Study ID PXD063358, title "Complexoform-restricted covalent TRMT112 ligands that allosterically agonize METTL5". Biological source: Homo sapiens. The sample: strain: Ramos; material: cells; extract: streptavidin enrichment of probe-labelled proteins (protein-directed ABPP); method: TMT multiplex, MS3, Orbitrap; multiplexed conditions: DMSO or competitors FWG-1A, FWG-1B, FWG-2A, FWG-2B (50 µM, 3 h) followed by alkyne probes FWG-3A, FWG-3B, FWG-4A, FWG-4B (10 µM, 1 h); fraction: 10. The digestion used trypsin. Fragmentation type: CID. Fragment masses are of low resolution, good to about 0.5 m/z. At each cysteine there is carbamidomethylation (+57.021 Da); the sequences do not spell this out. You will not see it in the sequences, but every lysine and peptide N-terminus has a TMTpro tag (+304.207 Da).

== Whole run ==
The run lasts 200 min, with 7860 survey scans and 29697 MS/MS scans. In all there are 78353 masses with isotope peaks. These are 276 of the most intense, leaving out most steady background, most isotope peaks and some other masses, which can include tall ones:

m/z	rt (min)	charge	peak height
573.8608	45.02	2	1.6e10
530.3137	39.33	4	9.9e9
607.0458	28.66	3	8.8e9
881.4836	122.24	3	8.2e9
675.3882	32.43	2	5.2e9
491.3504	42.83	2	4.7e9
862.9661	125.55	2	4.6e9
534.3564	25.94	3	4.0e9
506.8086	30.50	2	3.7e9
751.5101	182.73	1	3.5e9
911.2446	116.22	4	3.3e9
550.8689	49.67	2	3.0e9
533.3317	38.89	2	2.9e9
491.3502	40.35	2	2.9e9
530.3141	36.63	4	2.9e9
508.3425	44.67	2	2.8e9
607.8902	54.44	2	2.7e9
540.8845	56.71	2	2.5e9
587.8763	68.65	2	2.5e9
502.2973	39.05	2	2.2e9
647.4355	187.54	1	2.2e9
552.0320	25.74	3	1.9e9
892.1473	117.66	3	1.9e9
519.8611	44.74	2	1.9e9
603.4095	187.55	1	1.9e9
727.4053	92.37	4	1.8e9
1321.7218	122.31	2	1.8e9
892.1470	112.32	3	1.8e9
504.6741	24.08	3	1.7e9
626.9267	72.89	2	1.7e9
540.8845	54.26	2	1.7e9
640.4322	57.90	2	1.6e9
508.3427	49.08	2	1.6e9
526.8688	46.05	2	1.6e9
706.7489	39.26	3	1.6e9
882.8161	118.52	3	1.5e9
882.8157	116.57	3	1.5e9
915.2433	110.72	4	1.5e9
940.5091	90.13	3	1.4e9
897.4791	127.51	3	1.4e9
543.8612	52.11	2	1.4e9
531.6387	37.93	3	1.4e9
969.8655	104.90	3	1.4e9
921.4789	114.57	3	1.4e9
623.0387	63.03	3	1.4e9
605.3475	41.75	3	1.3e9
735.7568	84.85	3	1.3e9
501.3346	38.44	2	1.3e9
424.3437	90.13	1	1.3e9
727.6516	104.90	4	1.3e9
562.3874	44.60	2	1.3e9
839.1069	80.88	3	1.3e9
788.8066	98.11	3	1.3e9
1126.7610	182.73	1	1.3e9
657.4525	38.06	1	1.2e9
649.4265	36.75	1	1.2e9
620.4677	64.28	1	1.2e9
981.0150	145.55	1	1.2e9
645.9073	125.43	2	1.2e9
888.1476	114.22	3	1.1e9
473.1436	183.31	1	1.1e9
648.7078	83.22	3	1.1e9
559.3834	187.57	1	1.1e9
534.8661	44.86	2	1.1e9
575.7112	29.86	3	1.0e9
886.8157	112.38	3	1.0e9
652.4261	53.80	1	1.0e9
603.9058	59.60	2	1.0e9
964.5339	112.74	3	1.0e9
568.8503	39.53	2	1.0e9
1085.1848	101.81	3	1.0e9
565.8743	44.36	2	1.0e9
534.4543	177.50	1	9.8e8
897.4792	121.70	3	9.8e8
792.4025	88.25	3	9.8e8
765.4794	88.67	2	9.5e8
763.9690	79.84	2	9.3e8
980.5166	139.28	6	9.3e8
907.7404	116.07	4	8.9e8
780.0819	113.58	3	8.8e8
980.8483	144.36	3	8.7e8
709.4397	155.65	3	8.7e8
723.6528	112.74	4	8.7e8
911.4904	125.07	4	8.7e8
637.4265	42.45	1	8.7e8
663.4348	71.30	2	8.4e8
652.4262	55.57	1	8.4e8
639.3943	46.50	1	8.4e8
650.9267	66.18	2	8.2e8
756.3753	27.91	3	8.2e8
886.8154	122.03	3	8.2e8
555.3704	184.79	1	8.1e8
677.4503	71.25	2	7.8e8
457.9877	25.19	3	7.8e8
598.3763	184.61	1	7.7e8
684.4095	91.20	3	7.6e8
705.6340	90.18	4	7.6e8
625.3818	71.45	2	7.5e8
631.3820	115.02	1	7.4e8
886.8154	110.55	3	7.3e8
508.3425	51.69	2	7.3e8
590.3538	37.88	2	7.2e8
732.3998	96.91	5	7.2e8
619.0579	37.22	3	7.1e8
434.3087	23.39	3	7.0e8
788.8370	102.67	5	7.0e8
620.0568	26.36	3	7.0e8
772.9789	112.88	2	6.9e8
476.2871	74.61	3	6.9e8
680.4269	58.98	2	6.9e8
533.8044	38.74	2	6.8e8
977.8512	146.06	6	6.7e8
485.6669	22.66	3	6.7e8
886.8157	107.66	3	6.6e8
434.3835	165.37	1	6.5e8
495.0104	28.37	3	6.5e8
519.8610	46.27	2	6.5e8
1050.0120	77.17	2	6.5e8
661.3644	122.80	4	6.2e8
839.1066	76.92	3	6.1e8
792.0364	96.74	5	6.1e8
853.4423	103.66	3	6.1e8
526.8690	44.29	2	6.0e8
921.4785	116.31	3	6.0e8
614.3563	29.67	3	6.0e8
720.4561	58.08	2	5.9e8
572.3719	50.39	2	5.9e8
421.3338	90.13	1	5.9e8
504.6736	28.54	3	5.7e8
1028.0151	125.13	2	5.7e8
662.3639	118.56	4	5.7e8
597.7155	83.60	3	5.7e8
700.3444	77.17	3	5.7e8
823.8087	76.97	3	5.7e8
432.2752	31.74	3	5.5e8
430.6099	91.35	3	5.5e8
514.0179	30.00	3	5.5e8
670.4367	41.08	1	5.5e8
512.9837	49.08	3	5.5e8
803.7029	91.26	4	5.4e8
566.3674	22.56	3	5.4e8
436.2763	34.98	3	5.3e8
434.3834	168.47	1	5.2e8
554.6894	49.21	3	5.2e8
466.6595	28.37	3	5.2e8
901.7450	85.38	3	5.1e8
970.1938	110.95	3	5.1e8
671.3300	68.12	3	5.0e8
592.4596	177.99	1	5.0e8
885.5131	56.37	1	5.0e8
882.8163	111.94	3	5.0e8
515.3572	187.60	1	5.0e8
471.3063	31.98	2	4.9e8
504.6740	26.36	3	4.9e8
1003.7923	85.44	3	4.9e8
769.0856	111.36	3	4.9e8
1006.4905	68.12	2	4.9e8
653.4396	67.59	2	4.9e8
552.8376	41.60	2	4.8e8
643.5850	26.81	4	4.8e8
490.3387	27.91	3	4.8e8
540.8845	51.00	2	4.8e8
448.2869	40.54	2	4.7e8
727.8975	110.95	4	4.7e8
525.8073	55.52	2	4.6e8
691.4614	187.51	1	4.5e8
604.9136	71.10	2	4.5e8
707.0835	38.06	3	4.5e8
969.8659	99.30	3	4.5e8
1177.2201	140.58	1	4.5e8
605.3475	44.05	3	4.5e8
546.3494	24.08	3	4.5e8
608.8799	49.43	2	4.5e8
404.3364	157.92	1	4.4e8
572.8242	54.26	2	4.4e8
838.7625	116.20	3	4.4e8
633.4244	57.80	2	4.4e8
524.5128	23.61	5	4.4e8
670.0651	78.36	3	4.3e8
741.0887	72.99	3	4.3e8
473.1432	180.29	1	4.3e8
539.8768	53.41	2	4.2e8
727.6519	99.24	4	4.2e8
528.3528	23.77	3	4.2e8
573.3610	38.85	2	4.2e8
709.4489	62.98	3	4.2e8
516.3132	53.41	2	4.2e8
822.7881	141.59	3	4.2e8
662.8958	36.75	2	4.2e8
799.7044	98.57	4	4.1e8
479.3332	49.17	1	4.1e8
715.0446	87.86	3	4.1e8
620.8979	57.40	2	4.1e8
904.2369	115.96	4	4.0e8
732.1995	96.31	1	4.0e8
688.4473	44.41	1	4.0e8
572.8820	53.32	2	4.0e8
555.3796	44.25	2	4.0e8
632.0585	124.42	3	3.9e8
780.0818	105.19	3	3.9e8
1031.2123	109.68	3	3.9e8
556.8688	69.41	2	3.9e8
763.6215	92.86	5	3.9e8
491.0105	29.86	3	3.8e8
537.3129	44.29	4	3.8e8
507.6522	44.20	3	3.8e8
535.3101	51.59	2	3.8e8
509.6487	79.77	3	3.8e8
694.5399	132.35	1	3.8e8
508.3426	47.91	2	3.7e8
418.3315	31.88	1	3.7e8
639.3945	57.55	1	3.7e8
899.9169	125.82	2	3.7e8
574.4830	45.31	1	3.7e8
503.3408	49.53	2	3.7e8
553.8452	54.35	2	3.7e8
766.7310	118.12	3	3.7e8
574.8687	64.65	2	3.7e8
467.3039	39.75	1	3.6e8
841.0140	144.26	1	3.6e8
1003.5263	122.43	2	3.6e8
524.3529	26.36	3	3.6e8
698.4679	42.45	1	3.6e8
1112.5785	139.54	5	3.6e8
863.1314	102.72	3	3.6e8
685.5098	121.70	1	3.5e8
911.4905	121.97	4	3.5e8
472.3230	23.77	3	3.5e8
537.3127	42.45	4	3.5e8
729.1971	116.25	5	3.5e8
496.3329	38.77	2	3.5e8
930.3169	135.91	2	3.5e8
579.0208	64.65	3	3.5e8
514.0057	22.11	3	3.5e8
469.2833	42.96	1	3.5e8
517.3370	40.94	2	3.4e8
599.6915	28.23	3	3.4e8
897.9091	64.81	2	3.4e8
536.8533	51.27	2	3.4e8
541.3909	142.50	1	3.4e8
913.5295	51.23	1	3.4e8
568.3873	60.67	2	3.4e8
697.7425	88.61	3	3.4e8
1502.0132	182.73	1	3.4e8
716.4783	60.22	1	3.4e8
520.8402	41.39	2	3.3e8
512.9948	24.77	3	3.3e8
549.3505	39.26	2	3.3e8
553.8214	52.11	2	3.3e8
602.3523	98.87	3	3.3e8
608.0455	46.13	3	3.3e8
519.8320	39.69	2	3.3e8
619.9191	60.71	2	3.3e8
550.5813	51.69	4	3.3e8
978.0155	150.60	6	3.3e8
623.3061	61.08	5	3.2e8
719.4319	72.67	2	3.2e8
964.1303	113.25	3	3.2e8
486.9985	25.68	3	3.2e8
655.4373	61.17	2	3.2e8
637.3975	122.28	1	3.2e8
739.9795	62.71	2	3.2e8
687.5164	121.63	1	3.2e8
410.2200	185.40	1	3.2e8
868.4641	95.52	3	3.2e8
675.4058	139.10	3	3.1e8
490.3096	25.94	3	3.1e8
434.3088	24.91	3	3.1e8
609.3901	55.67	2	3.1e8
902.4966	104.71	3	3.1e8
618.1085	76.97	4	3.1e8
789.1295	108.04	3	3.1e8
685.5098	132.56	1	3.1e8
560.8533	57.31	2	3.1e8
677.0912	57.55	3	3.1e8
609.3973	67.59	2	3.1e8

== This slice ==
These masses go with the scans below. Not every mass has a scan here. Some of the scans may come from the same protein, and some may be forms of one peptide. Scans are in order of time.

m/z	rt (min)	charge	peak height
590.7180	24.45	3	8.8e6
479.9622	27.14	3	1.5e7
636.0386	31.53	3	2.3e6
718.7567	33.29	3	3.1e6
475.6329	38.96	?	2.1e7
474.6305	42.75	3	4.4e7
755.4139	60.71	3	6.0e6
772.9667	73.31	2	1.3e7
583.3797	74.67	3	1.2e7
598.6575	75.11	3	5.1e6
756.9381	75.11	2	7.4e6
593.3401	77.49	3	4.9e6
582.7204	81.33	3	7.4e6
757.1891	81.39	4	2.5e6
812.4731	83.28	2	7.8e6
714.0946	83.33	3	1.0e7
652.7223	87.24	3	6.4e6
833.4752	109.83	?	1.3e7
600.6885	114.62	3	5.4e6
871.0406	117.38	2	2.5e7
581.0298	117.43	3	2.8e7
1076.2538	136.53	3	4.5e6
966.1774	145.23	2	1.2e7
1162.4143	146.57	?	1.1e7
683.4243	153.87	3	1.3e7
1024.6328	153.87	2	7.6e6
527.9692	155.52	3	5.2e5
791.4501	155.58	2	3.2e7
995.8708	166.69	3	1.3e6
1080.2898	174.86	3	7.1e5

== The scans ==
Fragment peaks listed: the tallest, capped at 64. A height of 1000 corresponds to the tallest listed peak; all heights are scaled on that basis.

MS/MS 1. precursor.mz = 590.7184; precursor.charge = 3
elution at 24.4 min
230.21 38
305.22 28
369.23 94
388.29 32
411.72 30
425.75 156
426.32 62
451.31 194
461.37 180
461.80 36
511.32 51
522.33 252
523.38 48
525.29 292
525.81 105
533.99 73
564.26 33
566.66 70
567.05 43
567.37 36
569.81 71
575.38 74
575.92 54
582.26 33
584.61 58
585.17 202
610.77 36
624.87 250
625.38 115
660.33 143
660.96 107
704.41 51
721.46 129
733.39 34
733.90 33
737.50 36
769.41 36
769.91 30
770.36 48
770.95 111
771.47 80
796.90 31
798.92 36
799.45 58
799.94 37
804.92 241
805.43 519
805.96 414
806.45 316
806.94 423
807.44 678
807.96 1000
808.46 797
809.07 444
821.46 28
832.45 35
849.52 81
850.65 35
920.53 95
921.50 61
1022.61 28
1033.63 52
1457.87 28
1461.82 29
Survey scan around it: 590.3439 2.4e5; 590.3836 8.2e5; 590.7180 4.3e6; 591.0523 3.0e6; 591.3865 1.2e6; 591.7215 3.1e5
Putative peptide: KIAQQAAK (confidence 99%)
Source protein: DNA repair protein RAD50 (RAD50, Q92878)
What each peak is: b1++ at 369.23; b2++ or y5++ at 425.75; y1 at 451.31; y2 at 522.33; y2 iso1 at 523.38; b4++ at 525.29; y3-H2O at 575.38; b6++ at 624.87; b7++ at 660.33; y4-NH3 at 704.41; y4 at 721.46; b1 at 737.50; y5 at 849.52; y6 at 920.53; y7 at 1033.63

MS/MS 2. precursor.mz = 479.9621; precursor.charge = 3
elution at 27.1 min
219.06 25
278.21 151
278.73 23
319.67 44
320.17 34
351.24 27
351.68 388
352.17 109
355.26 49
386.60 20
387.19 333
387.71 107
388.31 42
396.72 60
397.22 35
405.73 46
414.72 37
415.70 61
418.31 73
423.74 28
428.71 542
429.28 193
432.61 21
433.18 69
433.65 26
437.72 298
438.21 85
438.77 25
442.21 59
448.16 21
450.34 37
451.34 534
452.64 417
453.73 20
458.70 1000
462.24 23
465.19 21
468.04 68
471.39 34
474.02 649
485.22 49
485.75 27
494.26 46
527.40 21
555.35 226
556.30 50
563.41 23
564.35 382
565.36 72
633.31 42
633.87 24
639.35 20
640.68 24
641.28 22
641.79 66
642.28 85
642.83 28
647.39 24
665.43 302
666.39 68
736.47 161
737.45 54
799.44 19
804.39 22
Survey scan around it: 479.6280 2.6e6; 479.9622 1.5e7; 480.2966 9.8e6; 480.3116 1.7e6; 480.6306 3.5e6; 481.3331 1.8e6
Putative peptide: LHM(ox)ATLK (confidence 99%)
Source protein: StAR-related lipid transfer protein 7, mitochondrial (STARD7, Q9NQZ5)
What each peak is: b2++ at 278.21; b3++ at 351.68; b4++ at 387.19; b1 at 418.31; b5-H2O++ at 428.71; b5++ at 437.72; y5++ at 442.21; y1 at 451.34; prec-H2O+++ at 474.02; b6++ at 494.26; a2 at 527.40; b2 at 555.35; b2 iso1 at 556.30; y2 at 564.35; y2 iso1 at 565.36; y3-H2O at 647.39; y3 at 665.43; y3 iso1 at 666.39; y4 at 736.47; y4 iso1 at 737.45

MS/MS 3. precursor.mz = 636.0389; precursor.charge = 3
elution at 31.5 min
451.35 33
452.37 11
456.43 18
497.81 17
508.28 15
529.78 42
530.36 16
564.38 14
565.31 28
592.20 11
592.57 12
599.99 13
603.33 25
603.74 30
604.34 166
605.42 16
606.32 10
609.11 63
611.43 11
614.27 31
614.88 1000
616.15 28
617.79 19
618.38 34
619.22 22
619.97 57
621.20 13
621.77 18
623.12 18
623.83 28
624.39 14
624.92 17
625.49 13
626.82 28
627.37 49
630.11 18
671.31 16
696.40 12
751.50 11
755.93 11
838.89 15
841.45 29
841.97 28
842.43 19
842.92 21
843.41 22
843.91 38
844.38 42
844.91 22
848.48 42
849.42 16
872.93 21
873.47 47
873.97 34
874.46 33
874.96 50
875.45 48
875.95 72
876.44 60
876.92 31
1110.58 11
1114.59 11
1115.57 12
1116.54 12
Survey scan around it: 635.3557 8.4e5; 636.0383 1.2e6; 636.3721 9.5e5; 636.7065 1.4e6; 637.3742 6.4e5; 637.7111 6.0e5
Putative peptide: KSSM(ox)PWNK (confidence 90%)
Source protein: RNA cytosine C(5)-methyltransferase NSUN2 (NSUN2, Q08J23)
What each peak is: y1 at 451.35; y1 iso1 at 452.37; b4++ at 529.78; y2 at 565.31; y4 at 848.48; y4 iso1 at 849.42

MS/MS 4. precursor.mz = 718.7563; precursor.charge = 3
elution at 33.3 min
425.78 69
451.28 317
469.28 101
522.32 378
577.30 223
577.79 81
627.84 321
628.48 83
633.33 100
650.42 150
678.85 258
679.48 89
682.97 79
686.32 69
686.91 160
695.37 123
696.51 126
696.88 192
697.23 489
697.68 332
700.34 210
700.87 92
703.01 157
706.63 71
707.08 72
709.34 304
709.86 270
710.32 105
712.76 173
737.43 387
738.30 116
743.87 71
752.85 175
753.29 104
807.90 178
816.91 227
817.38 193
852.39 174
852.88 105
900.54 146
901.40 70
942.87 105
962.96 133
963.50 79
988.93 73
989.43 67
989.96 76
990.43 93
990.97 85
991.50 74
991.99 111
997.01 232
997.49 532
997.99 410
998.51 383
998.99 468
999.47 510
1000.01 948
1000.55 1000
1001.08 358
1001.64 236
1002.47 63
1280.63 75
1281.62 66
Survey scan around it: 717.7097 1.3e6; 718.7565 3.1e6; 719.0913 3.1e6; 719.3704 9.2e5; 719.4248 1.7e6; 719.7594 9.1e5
Putative peptide: KLSSETYSQAK (confidence 99%)
Source protein: RNA cytosine C(5)-methyltransferase NSUN2 (NSUN2, Q08J23)
What each peak is: b2++ at 425.78; y1 at 451.28; b3++ at 469.28; y2 at 522.32; b5++ at 577.30; b6++ at 627.84; y3-NH3 at 633.33; y3 at 650.42; b7-H2O++ or y10-H2O++ at 700.34; y10++ or b7++ at 709.34; prec-H2O+++ at 712.76; y4 or b1 at 737.43; b8-H2O++ at 743.87; b8++ at 752.85; b9-H2O++ at 807.90; b9++ at 816.91; b10++ at 852.39; y5 at 900.54; y5 iso1 at 901.40

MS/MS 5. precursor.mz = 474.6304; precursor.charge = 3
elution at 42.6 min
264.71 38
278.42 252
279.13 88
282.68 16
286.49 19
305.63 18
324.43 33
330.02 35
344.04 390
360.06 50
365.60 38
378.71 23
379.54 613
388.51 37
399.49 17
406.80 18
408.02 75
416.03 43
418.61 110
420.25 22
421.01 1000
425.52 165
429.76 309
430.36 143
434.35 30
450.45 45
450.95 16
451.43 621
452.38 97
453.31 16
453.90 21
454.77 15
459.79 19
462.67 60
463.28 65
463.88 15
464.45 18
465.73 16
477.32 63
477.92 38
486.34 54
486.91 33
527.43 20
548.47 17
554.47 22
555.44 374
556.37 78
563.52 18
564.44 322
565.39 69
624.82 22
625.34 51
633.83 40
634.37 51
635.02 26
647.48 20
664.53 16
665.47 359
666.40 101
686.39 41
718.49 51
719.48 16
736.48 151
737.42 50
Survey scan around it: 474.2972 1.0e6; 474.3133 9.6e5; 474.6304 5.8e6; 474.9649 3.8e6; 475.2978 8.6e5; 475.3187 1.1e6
Relative to scan 2, this peptide measures about 16.00 Da lighter. Recurring here: that scan's b2, b2++, y1, y2, y3 and y4. Shifted by that mass, divided by the ion's charge: that scan's b3++ to 344.04, b4++ to 379.54, b5++ to 429.76, b6++ to 486.34.
Putative peptide: LHMATLK (confidence 99%)
Source protein: StAR-related lipid transfer protein 7, mitochondrial (STARD7, Q9NQZ5)
What each peak is: b2++ at 278.42; b3++ at 344.04; b4++ at 379.54; b5-H2O++ at 421.01; y5-H2O++ at 425.52; b5++ at 429.76; y1 at 451.43; y1 iso1 at 452.38; b6++ at 486.34; a2 at 527.43; b2 at 555.44; b2 iso1 at 556.37; y2 at 564.44; y2 iso1 at 565.39; y3 at 665.47; y3 iso1 at 666.40; b3 at 686.39; y4 at 736.48; y4 iso1 at 737.42

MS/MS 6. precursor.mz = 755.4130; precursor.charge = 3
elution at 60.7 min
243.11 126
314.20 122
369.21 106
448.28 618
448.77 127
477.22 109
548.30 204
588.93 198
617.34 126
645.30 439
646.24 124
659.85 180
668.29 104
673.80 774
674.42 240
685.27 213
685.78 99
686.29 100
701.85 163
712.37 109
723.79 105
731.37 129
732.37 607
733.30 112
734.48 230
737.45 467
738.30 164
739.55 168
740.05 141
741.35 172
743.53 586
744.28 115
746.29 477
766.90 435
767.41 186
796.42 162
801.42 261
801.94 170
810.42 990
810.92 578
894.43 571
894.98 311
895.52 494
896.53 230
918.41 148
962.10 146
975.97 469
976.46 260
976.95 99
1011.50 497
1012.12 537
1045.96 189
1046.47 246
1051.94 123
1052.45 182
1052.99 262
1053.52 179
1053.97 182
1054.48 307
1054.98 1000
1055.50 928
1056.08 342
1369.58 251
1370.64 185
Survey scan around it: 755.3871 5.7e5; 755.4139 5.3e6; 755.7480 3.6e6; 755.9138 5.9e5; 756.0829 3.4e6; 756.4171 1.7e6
Putative peptide: KASPPSGLWSPAYASH (confidence 99%)
Source protein: Nuclear pore membrane glycoprotein 210 (NUP210, Q8TEM1)
What each peak is: y2 at 243.11; y3 at 314.20; b1++ at 369.21; b3++ at 448.28; y4 at 477.22; y5 at 548.30; b6++ at 588.93; b7++ at 617.34; y6 at 645.30; y6 iso1 at 646.24; b8++ at 673.80; y13++ at 685.27; y7 at 732.37; y7 iso1 at 733.30; b1 at 737.45; b1 iso1 at 738.30; b9++ at 766.90; b10-H2O++ at 801.42; b10++ at 810.42; b12++ at 894.43; y8 at 918.41; b13++ at 975.97; b14++ at 1011.50; b15++ at 1054.98; y13 at 1369.58; y13 iso1 at 1370.64

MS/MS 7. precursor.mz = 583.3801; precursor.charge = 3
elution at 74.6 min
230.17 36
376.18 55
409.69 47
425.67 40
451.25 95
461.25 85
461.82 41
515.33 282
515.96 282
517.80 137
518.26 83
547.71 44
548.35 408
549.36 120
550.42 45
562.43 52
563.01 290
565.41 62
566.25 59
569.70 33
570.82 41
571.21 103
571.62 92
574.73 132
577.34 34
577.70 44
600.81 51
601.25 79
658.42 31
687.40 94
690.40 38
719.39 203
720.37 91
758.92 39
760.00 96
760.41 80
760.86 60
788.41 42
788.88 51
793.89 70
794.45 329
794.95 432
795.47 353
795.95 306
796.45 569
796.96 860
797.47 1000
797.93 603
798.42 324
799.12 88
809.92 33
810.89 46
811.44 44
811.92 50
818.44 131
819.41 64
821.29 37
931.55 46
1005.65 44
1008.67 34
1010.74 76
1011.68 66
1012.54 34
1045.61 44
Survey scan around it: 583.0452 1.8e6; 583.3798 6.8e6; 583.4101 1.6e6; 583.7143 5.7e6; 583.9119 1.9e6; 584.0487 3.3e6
Putative peptide: ATLEVILRPK (confidence 90%)
Source protein: Exosome complex component RRP46 (EXOSC5, Q9NQT4)
What each peak is: b1 at 376.18; y1 at 451.25; y6++ at 515.33; y2 at 548.35; y2 iso1 at 549.36; a3 at 562.43; b8++ at 600.81; y3-NH3 or y9++ at 687.40; b4 at 719.39; b4 iso1 at 720.37; b5 at 818.44; b5 iso1 at 819.41; b6 at 931.55

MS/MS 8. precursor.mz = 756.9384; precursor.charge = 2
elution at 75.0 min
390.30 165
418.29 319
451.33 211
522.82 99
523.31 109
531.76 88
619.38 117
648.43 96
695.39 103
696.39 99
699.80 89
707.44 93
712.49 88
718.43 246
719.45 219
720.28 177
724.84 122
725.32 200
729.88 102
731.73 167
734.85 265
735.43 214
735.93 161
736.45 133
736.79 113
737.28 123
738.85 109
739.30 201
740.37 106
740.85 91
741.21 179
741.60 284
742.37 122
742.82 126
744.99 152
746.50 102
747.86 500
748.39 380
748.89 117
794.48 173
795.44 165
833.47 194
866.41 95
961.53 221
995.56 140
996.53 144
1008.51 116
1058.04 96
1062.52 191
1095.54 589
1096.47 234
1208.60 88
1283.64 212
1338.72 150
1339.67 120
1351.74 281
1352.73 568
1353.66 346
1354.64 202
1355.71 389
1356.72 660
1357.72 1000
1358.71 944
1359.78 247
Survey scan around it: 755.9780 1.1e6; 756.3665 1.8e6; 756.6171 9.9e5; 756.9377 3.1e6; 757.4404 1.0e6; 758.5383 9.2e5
Putative peptide: LSNTLQTYIR (confidence 99%)
Source protein: Vitamin D3 receptor (VDR, P11473)
What each peak is: a1 at 390.30; b1 at 418.29; y3 at 451.33; b3 at 619.38; prec-H2O++ at 747.86; b5 at 833.47; b6 at 961.53; y8 at 1008.51; b7 at 1062.52; y9 at 1095.54; y9 iso1 at 1096.47; b8-NH3 at 1208.60; b9 at 1338.72; b9 iso1 at 1339.67

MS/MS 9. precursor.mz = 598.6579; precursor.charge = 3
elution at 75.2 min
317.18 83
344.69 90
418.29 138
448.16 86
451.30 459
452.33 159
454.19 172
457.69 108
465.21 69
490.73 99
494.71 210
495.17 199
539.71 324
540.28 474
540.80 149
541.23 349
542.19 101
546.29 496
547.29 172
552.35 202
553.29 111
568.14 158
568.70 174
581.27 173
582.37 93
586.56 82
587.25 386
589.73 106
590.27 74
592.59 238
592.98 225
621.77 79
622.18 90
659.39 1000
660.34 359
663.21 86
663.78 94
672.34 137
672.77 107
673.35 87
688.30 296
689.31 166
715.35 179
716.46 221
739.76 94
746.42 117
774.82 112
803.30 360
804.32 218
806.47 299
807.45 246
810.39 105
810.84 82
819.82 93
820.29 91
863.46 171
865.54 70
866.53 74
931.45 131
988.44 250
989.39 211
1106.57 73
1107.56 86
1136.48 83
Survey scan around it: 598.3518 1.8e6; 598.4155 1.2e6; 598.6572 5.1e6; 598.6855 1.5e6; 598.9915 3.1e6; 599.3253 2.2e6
Putative peptide: LQLFGQDFSHAAR (confidence 99%)
Source protein: Rho GTPase-activating protein 45 (ARHGAP45, Q92619)
What each peak is: y3 at 317.18; y6++ at 344.69; b1 at 418.29; y4 at 454.19; y9++ at 494.71; y5 at 541.23; y5 iso1 at 542.19; b2 at 546.29; b2 iso1 at 547.29; y10++ at 568.70; b3 at 659.39; b3 iso1 at 660.34; y6 at 688.30; y6 iso1 at 689.31; b11++ at 774.82; y7 at 803.30; y7 iso1 at 804.32; b4 at 806.47; b12++ at 810.39; b5 at 863.46; y8 at 931.45; y9 at 988.44; b7 at 1106.57

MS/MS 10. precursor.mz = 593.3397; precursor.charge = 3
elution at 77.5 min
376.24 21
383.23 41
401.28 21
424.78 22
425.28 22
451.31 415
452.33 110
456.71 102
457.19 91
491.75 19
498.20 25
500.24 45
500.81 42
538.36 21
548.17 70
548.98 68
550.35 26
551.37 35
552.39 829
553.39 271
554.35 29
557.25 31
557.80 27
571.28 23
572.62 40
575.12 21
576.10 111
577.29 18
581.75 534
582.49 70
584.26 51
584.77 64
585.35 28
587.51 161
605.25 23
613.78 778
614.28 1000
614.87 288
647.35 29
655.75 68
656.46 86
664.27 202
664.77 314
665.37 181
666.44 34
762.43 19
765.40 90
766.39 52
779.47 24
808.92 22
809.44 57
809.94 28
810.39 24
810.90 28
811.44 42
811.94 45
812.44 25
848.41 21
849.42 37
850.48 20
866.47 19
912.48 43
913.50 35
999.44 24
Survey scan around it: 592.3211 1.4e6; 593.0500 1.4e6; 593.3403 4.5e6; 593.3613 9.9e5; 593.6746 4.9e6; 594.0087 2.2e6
Putative peptide: AFNQFSNLTK (confidence 99%)
Source protein: Zinc finger protein 273 (ZNF273, Q14593) (or a close relative)
What each peak is: b1 at 376.24; y1 at 451.31; y1 iso1 at 452.33; b5++ at 456.71; y2 at 552.39; y2 iso1 at 553.39; prec-H2O+++ at 587.51; b8++ at 614.28; b9++ at 664.77; b4 at 765.40; b4 iso1 at 766.39; y4 at 779.47; y5 at 866.47; b5 at 912.48; b6 at 999.44

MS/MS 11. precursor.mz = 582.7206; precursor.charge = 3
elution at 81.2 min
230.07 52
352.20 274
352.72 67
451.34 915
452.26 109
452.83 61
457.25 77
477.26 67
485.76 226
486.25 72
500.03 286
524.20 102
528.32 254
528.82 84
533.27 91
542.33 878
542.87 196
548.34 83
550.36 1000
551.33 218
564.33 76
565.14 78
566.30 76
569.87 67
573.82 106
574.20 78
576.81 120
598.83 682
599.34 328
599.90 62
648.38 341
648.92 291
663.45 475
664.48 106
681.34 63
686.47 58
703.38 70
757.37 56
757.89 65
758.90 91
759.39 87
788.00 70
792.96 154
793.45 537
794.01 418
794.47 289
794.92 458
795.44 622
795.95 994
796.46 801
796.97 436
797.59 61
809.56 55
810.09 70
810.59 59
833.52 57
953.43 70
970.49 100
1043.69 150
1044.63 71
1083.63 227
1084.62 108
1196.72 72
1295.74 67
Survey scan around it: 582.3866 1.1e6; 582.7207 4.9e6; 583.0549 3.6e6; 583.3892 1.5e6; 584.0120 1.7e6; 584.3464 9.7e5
Putative peptide: RLEPLGIIVK (confidence 99%)
Source protein: Activating signal cointegrator 1 complex subunit 3 (ASCC3, Q8N3C0)
What each peak is: b3++ at 352.20; y1 at 451.34; y1 iso1 at 452.26; b5++ at 457.25; b6++ at 485.76; y2-NH3 or b7-H2O++ at 533.27; b7++ at 542.33; y2 at 550.36; y2 iso1 at 551.33; prec-H2O+++ at 576.81; b8++ at 598.83; b9++ at 648.38; y3 at 663.45; y3 iso1 at 664.48; b3-NH3 at 686.47; b3 at 703.38; y5 at 833.52; b6 at 970.49; y7 at 1043.69; y7 iso1 at 1044.63; b7 at 1083.63; b7 iso1 at 1084.62; b8 at 1196.72; b9 at 1295.74

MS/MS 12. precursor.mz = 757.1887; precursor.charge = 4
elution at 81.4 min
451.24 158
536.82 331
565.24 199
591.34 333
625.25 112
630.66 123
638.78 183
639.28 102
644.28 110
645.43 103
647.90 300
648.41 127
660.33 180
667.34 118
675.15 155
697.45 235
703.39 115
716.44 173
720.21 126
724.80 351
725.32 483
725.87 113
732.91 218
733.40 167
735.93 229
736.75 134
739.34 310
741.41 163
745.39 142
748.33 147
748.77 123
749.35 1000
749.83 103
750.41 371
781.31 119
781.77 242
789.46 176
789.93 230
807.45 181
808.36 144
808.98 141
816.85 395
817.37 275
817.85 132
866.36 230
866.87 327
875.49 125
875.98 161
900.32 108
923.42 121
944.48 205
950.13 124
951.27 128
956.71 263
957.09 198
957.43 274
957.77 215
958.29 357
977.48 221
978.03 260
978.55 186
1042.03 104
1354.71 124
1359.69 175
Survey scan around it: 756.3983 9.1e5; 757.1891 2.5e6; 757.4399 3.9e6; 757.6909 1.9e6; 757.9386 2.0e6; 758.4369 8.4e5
Putative peptide: QVQFHQGFGDLAVLKPSNK (confidence 99%)
Source protein: Unconventional myosin-Ie (MYO1E, Q12965)
What each peak is: y1 at 451.24; b6++ at 536.82; y5++ at 591.34; b8++ at 638.78; y6++ at 647.90; b3 at 660.33; b9++ at 667.34; y7++ at 697.45; b10++ at 725.32; y8++ at 732.91; y4 at 749.35; b11++ at 781.31; b4 at 807.45; b12++ at 816.85; b13++ at 866.87; y11++ at 875.98; b14++ at 923.42; b5 at 944.48; y13++ at 978.03; y14++ at 1042.03

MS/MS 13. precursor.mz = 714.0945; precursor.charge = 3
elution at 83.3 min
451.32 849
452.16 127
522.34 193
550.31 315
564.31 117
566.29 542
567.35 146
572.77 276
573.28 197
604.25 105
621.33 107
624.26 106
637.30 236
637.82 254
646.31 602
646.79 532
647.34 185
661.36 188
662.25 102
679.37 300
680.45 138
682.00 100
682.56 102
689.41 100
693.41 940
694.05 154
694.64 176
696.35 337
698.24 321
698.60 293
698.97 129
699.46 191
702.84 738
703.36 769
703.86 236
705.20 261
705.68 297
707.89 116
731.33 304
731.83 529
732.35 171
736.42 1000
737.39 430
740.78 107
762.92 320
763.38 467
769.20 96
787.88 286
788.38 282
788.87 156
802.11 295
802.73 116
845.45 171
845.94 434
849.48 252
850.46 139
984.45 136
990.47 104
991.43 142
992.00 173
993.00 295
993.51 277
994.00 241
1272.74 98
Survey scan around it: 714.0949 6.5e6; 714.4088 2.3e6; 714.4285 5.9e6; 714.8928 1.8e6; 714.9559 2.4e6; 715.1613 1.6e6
Putative peptide: RQNIGVATFIGLDK (confidence 99%)
Source protein: Structural maintenance of chromosomes protein 4 (SMC4, Q9NTJ3)
What each peak is: y1 at 451.32; y1 iso1 at 452.16; b7++ at 522.34; y2 at 566.29; y2 iso1 at 567.35; b8++ at 572.77; b9-H2O++ at 637.30; b9++ at 646.31; y3-H2O at 661.36; y3-H2O iso1 at 662.25; y3 at 679.37; y3 iso1 at 680.45; b10-H2O++ at 694.05; b10++ at 702.84; b3 at 703.36; b11++ at 731.83; y4 at 736.42; y4 iso1 at 737.39; b12++ at 787.88; b13++ at 845.94; y5 at 849.48; y5 iso1 at 850.46

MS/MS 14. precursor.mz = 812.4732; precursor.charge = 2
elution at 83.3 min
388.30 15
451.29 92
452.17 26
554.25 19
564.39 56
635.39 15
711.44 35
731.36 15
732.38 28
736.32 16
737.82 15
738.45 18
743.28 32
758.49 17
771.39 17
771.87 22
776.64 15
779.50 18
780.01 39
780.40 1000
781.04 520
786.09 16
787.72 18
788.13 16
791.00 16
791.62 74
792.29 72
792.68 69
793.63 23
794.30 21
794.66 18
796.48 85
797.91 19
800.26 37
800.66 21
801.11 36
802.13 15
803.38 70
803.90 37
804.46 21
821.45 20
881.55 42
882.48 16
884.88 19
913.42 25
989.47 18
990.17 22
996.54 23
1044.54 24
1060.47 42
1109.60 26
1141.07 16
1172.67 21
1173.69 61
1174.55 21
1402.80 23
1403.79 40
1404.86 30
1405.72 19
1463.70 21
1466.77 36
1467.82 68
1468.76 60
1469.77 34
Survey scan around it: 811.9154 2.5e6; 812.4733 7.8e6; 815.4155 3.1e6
Putative peptide: M(ox)QYGLFLK (confidence 90%)
Source protein: DNA primase large subunit (PRIM2, P49643)
What each peak is: y1 at 451.29; y2 at 564.39; y3 at 711.44; b3 at 743.28; b4 at 800.26; y5 at 881.55; y5 iso1 at 882.48; b5 at 913.42; y6 at 1044.54; b6 at 1060.47; y7 at 1172.67; b7 at 1173.69; b7 iso1 at 1174.55

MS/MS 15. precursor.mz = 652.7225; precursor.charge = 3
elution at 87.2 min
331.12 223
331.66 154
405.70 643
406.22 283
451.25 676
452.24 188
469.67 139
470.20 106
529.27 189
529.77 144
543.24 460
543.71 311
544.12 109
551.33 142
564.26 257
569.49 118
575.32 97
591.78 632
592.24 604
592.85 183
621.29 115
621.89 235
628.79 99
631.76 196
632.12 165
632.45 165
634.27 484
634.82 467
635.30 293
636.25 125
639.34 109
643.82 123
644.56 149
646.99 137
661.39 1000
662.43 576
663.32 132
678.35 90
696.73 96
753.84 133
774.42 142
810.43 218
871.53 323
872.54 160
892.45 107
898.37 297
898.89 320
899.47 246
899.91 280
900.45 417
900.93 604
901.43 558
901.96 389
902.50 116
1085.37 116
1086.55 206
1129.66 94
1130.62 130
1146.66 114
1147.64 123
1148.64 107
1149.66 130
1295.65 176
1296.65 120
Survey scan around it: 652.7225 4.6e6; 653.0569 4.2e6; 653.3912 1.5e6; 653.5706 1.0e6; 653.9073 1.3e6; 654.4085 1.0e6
Putative peptide: RFSDQFPLPLK (confidence 99%)
Source protein: Transportin-1 (TNPO1, Q92973)
What each peak is: b4++ at 405.70; y1 at 451.25; y1 iso1 at 452.24; b5++ at 469.67; b6++ at 543.24; y2 at 564.26; b7++ at 591.78; b8-H2O++ at 639.34; prec-H2O+++ at 646.99; y3 at 661.39; b3-NH3 at 678.35; b9++ at 696.73; b10++ at 753.84; y4 at 774.42; b4 at 810.43; y5 at 871.53; y5 iso1 at 872.54; y7-NH3 at 1129.66; y7 at 1146.66; b8 at 1295.65; b8 iso1 at 1296.65

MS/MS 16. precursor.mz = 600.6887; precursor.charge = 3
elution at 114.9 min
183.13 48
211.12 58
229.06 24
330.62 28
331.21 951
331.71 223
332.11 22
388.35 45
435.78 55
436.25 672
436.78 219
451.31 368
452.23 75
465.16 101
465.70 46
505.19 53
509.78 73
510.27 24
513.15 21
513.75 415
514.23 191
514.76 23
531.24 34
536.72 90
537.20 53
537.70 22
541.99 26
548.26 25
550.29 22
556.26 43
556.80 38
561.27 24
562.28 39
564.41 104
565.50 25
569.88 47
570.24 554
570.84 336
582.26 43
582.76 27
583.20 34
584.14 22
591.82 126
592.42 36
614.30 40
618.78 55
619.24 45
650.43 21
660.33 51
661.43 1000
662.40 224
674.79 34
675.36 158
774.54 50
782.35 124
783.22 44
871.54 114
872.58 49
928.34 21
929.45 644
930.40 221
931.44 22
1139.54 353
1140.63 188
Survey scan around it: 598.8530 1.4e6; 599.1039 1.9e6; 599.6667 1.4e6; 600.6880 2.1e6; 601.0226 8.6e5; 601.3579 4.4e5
Relative to scan 15, the neutral mass is about 156.10 Da lighter. Recurring here: scan 15's y1, y2, y3, y4 and y5. Moved by the same mass, divided by the ion's charge: scan 15's b6++ to 465.16 (b5++ here), b7++ to 513.75 (b6++ here), b8 to 1139.54 (b7 here), b9++ to 618.78 (b8++ here).
Putative peptide: FSDQFPLPLK (confidence 99%)
Source protein: Transportin-1 (TNPO1, Q92973)
What each peak is: y3++ at 331.21; y5++ at 436.25; y1 at 451.31; b5++ at 465.16; y6++ at 509.78; b6++ at 513.75; b7-H2O++ at 561.27; y2 at 564.41; y2 iso1 at 565.50; b7++ at 570.24; b8++ at 618.78; y3 at 661.43; y3 iso1 at 662.40; b9++ or y9++ at 675.36; y4 at 774.54; b4 at 782.35; b4 iso1 at 783.22; y5 at 871.54; y5 iso1 at 872.58; b5 at 929.45; b5 iso1 at 930.40; b7 at 1139.54; b7 iso1 at 1140.63

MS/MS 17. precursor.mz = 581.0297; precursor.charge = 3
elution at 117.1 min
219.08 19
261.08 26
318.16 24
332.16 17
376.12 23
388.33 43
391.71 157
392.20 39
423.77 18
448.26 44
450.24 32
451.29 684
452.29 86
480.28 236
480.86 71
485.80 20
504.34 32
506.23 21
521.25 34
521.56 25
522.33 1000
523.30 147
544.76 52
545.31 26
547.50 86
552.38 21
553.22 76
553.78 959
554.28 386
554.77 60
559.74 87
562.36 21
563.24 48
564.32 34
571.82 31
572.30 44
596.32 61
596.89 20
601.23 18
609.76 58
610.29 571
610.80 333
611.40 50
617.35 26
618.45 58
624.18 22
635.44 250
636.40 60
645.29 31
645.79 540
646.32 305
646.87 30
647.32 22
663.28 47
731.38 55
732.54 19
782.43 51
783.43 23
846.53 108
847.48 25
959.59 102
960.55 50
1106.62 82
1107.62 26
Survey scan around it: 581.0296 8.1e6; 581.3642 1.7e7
Putative peptide: VTLLDLM(ox)IAK (confidence 99%)
Source protein: Ataxin-10 (ATXN10, Q9UBB4)
What each peak is: y4++ at 391.71; y5++ at 448.26; y1 at 451.29; y1 iso1 at 452.29; b6++ at 480.28; y2-H2O at 504.34; y2 at 522.33; y2 iso1 at 523.30; b7-H2O++ at 544.76; b7++ at 553.78; y7++ at 562.36; b8++ at 610.29; y3 at 635.44; y3 iso1 at 636.40; b9++ at 645.79; y4 at 782.43; y4 iso1 at 783.43; b5 at 846.53; b5 iso1 at 847.48; b6 at 959.59; b6 iso1 at 960.55; b7 at 1106.62; b7 iso1 at 1107.62

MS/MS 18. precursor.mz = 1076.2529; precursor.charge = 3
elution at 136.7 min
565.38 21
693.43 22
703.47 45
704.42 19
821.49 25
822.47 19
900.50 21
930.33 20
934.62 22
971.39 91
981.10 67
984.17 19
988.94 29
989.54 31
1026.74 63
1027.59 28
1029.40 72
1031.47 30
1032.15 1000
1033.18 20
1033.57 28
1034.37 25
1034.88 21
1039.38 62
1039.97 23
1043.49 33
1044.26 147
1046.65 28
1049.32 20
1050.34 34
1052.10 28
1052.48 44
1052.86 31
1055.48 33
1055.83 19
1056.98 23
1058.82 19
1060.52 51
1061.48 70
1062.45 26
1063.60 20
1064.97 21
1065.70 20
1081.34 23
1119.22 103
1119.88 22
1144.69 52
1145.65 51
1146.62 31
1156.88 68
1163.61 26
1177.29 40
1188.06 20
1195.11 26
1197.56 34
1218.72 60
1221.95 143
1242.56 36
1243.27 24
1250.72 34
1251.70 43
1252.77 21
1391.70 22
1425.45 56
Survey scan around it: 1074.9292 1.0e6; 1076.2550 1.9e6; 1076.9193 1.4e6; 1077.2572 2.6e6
Putative peptide: LTLAPVYTSPQLDMSCPLLQQNK via the M+1 peak (confidence 90%)
Source protein: Nuclear pore membrane glycoprotein 210 (NUP210, Q8TEM1)
What each peak is: y2 at 565.38; y3 at 693.43; b4 at 703.47; b4 iso1 at 704.42; y4 at 821.49; y5 at 934.62; y15++ at 1032.15; y7 at 1144.69; b8 at 1163.61; b9 at 1250.72; y9 at 1391.70

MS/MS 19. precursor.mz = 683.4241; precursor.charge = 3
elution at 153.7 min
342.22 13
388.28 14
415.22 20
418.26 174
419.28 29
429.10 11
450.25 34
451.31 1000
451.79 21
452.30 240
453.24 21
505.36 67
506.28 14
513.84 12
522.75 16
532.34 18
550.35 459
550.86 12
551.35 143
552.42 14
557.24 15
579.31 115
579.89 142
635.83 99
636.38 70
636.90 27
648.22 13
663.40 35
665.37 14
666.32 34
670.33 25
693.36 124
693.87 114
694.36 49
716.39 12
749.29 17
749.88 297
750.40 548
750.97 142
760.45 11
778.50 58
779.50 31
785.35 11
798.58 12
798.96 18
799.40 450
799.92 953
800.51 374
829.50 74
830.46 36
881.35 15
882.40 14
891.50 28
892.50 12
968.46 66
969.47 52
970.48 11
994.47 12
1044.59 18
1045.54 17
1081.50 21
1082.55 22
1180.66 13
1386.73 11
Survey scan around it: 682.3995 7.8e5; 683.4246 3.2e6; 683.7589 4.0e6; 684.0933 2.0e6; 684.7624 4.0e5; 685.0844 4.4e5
Putative peptide: ISPGGISQILDLVK (confidence 99%)
Source protein: DNA primase large subunit (PRIM2, P49643)
What each peak is: b6++ at 415.22; b1 at 418.26; b1 iso1 at 419.28; y1 at 451.31; b2 at 505.36; b2 iso1 at 506.28; y2 at 550.35; b9++ at 579.31; b10++ at 635.83; y3 at 663.40; b11++ at 693.36; b12++ at 750.40; y4 at 778.50; y4 iso1 at 779.50; b13++ at 799.92; b6 at 829.50; b6 iso1 at 830.46; y5 at 891.50; y5 iso1 at 892.50; b8 at 1044.59

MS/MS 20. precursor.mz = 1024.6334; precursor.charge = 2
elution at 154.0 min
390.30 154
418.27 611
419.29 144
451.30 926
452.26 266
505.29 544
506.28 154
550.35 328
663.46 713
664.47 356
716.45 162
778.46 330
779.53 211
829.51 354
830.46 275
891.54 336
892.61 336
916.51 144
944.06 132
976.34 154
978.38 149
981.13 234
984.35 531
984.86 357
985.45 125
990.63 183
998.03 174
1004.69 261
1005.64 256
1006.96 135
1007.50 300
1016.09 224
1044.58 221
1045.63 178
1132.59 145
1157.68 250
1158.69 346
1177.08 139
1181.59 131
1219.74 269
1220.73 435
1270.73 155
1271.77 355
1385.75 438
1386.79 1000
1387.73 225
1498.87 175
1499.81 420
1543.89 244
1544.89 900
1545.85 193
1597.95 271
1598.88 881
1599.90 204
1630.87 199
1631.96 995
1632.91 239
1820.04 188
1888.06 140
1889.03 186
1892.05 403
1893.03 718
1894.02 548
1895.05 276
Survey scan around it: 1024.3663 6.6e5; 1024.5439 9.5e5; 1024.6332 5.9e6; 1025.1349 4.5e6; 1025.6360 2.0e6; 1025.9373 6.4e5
The same neutral mass as scan 19, at another charge and at about the same time. Recurring here: scan 19's b2, b6, b8, y1, y2, y3, y4 and y5.
Putative peptide: ISPGGISQILDLVK (confidence 99%)
Source protein: DNA primase large subunit (PRIM2, P49643)
What each peak is: a1 at 390.30; b1 at 418.27; b1 iso1 at 419.29; y1 at 451.30; y1 iso1 at 452.26; b2 at 505.29; b2 iso1 at 506.28; y2 at 550.35; y3 at 663.46; y3 iso1 at 664.47; b5 at 716.45; y4 at 778.46; y4 iso1 at 779.53; b6 at 829.51; y5 at 891.54; b7 at 916.51; y6 at 1004.69; b8 at 1044.58; b8 iso1 at 1045.63; y7 at 1132.59; b9 at 1157.68; y8 at 1219.74; b10 at 1270.73; b11 at 1385.75; b12 at 1498.87; y12 at 1543.89; b13 at 1597.95; y13 at 1630.87

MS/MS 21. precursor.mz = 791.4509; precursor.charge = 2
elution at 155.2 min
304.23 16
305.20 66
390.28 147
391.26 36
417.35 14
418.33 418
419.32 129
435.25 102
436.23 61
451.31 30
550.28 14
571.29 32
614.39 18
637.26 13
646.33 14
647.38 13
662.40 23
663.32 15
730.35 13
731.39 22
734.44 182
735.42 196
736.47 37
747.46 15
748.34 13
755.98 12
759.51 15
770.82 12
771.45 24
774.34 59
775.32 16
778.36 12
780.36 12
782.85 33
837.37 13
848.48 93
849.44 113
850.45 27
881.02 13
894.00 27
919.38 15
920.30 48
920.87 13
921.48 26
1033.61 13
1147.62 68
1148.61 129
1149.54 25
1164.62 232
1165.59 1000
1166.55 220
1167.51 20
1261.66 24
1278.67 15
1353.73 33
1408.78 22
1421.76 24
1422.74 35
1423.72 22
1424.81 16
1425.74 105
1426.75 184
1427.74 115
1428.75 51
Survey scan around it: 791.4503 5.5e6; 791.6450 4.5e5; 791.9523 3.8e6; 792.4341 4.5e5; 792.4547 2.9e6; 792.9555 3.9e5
Putative peptide: IPFADALDLFR (confidence 99%)
Source protein: DNA primase large subunit (PRIM2, P49643)
What each peak is: y2-NH3 at 305.20; a1 at 390.28; b1 at 418.33; b1 iso1 at 419.32; y3 at 435.25; y4 at 550.28; b3 at 662.40; y6 at 734.44; b5 at 848.48; y7 at 849.44; y7 iso1 at 850.45; y10 at 1164.62

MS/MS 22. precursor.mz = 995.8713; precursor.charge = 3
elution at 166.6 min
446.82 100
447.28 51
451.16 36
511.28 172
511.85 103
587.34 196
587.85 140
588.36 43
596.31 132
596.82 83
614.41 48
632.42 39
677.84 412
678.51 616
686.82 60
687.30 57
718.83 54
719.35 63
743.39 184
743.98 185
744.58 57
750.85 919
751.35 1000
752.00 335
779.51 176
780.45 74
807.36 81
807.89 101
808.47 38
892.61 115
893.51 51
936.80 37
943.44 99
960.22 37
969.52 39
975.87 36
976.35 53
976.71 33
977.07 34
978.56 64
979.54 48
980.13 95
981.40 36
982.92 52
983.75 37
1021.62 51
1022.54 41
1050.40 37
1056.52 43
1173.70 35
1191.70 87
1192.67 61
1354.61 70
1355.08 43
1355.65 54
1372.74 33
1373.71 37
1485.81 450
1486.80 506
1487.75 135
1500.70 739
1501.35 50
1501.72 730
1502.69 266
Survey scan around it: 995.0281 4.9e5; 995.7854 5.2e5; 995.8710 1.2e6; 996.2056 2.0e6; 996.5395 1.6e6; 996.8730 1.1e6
Putative peptide: ILTFLESTYIPPSYISEM(ox)EK (confidence 90%)
Source protein: Nuclear pore membrane glycoprotein 210 (NUP210, Q8TEM1)
What each peak is: b5++ at 446.82; y1 at 451.16; b6++ at 511.28; b3-H2O at 614.41; b3 at 632.42; b10++ at 743.39; y10++ at 751.35; b4 at 779.51; b4 iso1 at 780.45; y11++ at 807.89; b5 at 892.61; b5 iso1 at 893.51; y5 at 943.44; y14++ at 982.92; b6 at 1021.62; b6 iso1 at 1022.54; y6 at 1056.52; b8-H2O at 1191.70; b8-H2O iso1 at 1192.67; b9 at 1372.74; b10 at 1485.81; b10 iso1 at 1486.80; y10 at 1500.70

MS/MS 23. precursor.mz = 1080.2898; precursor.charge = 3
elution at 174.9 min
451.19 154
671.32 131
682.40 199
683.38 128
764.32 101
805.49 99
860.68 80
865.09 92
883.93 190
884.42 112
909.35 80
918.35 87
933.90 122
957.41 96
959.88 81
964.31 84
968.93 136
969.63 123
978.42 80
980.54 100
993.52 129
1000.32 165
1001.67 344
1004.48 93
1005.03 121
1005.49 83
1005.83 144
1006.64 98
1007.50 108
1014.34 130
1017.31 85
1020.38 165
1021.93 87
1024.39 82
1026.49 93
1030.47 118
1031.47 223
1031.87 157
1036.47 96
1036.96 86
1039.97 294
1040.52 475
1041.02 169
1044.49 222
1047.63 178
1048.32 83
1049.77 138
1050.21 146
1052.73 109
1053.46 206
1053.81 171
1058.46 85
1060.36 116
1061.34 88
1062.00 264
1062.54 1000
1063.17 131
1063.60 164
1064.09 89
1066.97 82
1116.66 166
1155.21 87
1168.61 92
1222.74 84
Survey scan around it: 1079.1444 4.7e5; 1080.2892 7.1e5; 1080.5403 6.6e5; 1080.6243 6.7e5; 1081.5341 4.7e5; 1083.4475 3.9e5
Putative peptide: FYTENGVLLLAQLLNEDPVLQLK (confidence 70%); another sequence or form (confidence 30%)
Source protein: Rab3 GTPase-activating protein non-catalytic subunit (RAB3GAP2, Q9H2M9), if the peptide is right
What each peak is: y1 at 451.19; y4 at 805.49; b13++ or y13-H2O++ at 883.93; y6 at 1001.67; y16++ or b16++ at 1062.54; y7 at 1116.66

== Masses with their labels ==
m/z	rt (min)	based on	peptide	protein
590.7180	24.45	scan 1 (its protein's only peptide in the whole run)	KIAQQAAK	RAD50 (rests on one peptide)
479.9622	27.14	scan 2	LHM(ox)ATLK	STARD7
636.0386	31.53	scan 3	KSSM(ox)PWNK	NSUN2
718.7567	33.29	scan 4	KLSSETYSQAK	NSUN2
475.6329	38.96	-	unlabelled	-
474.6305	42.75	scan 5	LHMATLK	STARD7
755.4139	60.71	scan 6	KASPPSGLWSPAYASH	NUP210
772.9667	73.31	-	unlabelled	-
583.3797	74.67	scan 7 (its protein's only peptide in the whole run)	ATLEVILRPK	EXOSC5 (rests on one peptide)
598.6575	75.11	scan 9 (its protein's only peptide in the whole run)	LQLFGQDFSHAAR	ARHGAP45 (rests on one peptide)
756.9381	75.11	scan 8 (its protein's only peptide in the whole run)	LSNTLQTYIR	VDR (rests on one peptide)
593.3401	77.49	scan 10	AFNQFSNLTK	ZNF273 (or a close relative)
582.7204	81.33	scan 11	RLEPLGIIVK	ASCC3
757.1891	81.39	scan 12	QVQFHQGFGDLAVLKPSNK	MYO1E
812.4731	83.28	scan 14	M(ox)QYGLFLK	PRIM2
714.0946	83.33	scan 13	RQNIGVATFIGLDK	SMC4
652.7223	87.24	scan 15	RFSDQFPLPLK	TNPO1
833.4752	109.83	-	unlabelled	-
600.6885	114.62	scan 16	FSDQFPLPLK	TNPO1
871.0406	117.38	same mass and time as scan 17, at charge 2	VTLLDLM(ox)IAK	ATXN10
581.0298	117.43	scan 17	VTLLDLM(ox)IAK	ATXN10
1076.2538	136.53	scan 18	LTLAPVYTSPQLDMSCPLLQQNK via the M+1 peak	NUP210
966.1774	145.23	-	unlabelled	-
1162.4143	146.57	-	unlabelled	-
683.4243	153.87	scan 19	ISPGGISQILDLVK	PRIM2
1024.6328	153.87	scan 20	ISPGGISQILDLVK	PRIM2
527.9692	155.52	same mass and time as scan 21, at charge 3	IPFADALDLFR	PRIM2
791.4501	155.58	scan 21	IPFADALDLFR	PRIM2
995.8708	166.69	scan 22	ILTFLESTYIPPSYISEM(ox)EK	NUP210
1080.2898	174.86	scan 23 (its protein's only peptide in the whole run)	FYTENGVLLLAQLLNEDPVLQLK (uncertain)	RAB3GAP2, if the peptide is right (rests on one peptide)

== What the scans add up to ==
- Scans 3 and 4: 2 peptides of RNA cytosine C(5)-methyltransferase NSUN2 (NSUN2, Q08J23). These scans cover residues 430-437 and 640-650 of its 767 residues.
- Scans 6, 18 and 22: 3 peptides of Nuclear pore membrane glycoprotein 210 (NUP210, Q8TEM1). These scans cover residues 179-198, 752-774 and 1872-1887 of its 1887 residues.
- Scans 14, 19, 20 and 21: 3 peptides of DNA primase large subunit (PRIM2, P49643). These scans cover residues 186-196, 307-314 and 403-416 of its 509 residues.
- Scans 15 and 16: 2 peptides of Transportin-1 (TNPO1, Q92973). These scans cover residues 879-889 of its 898 residues.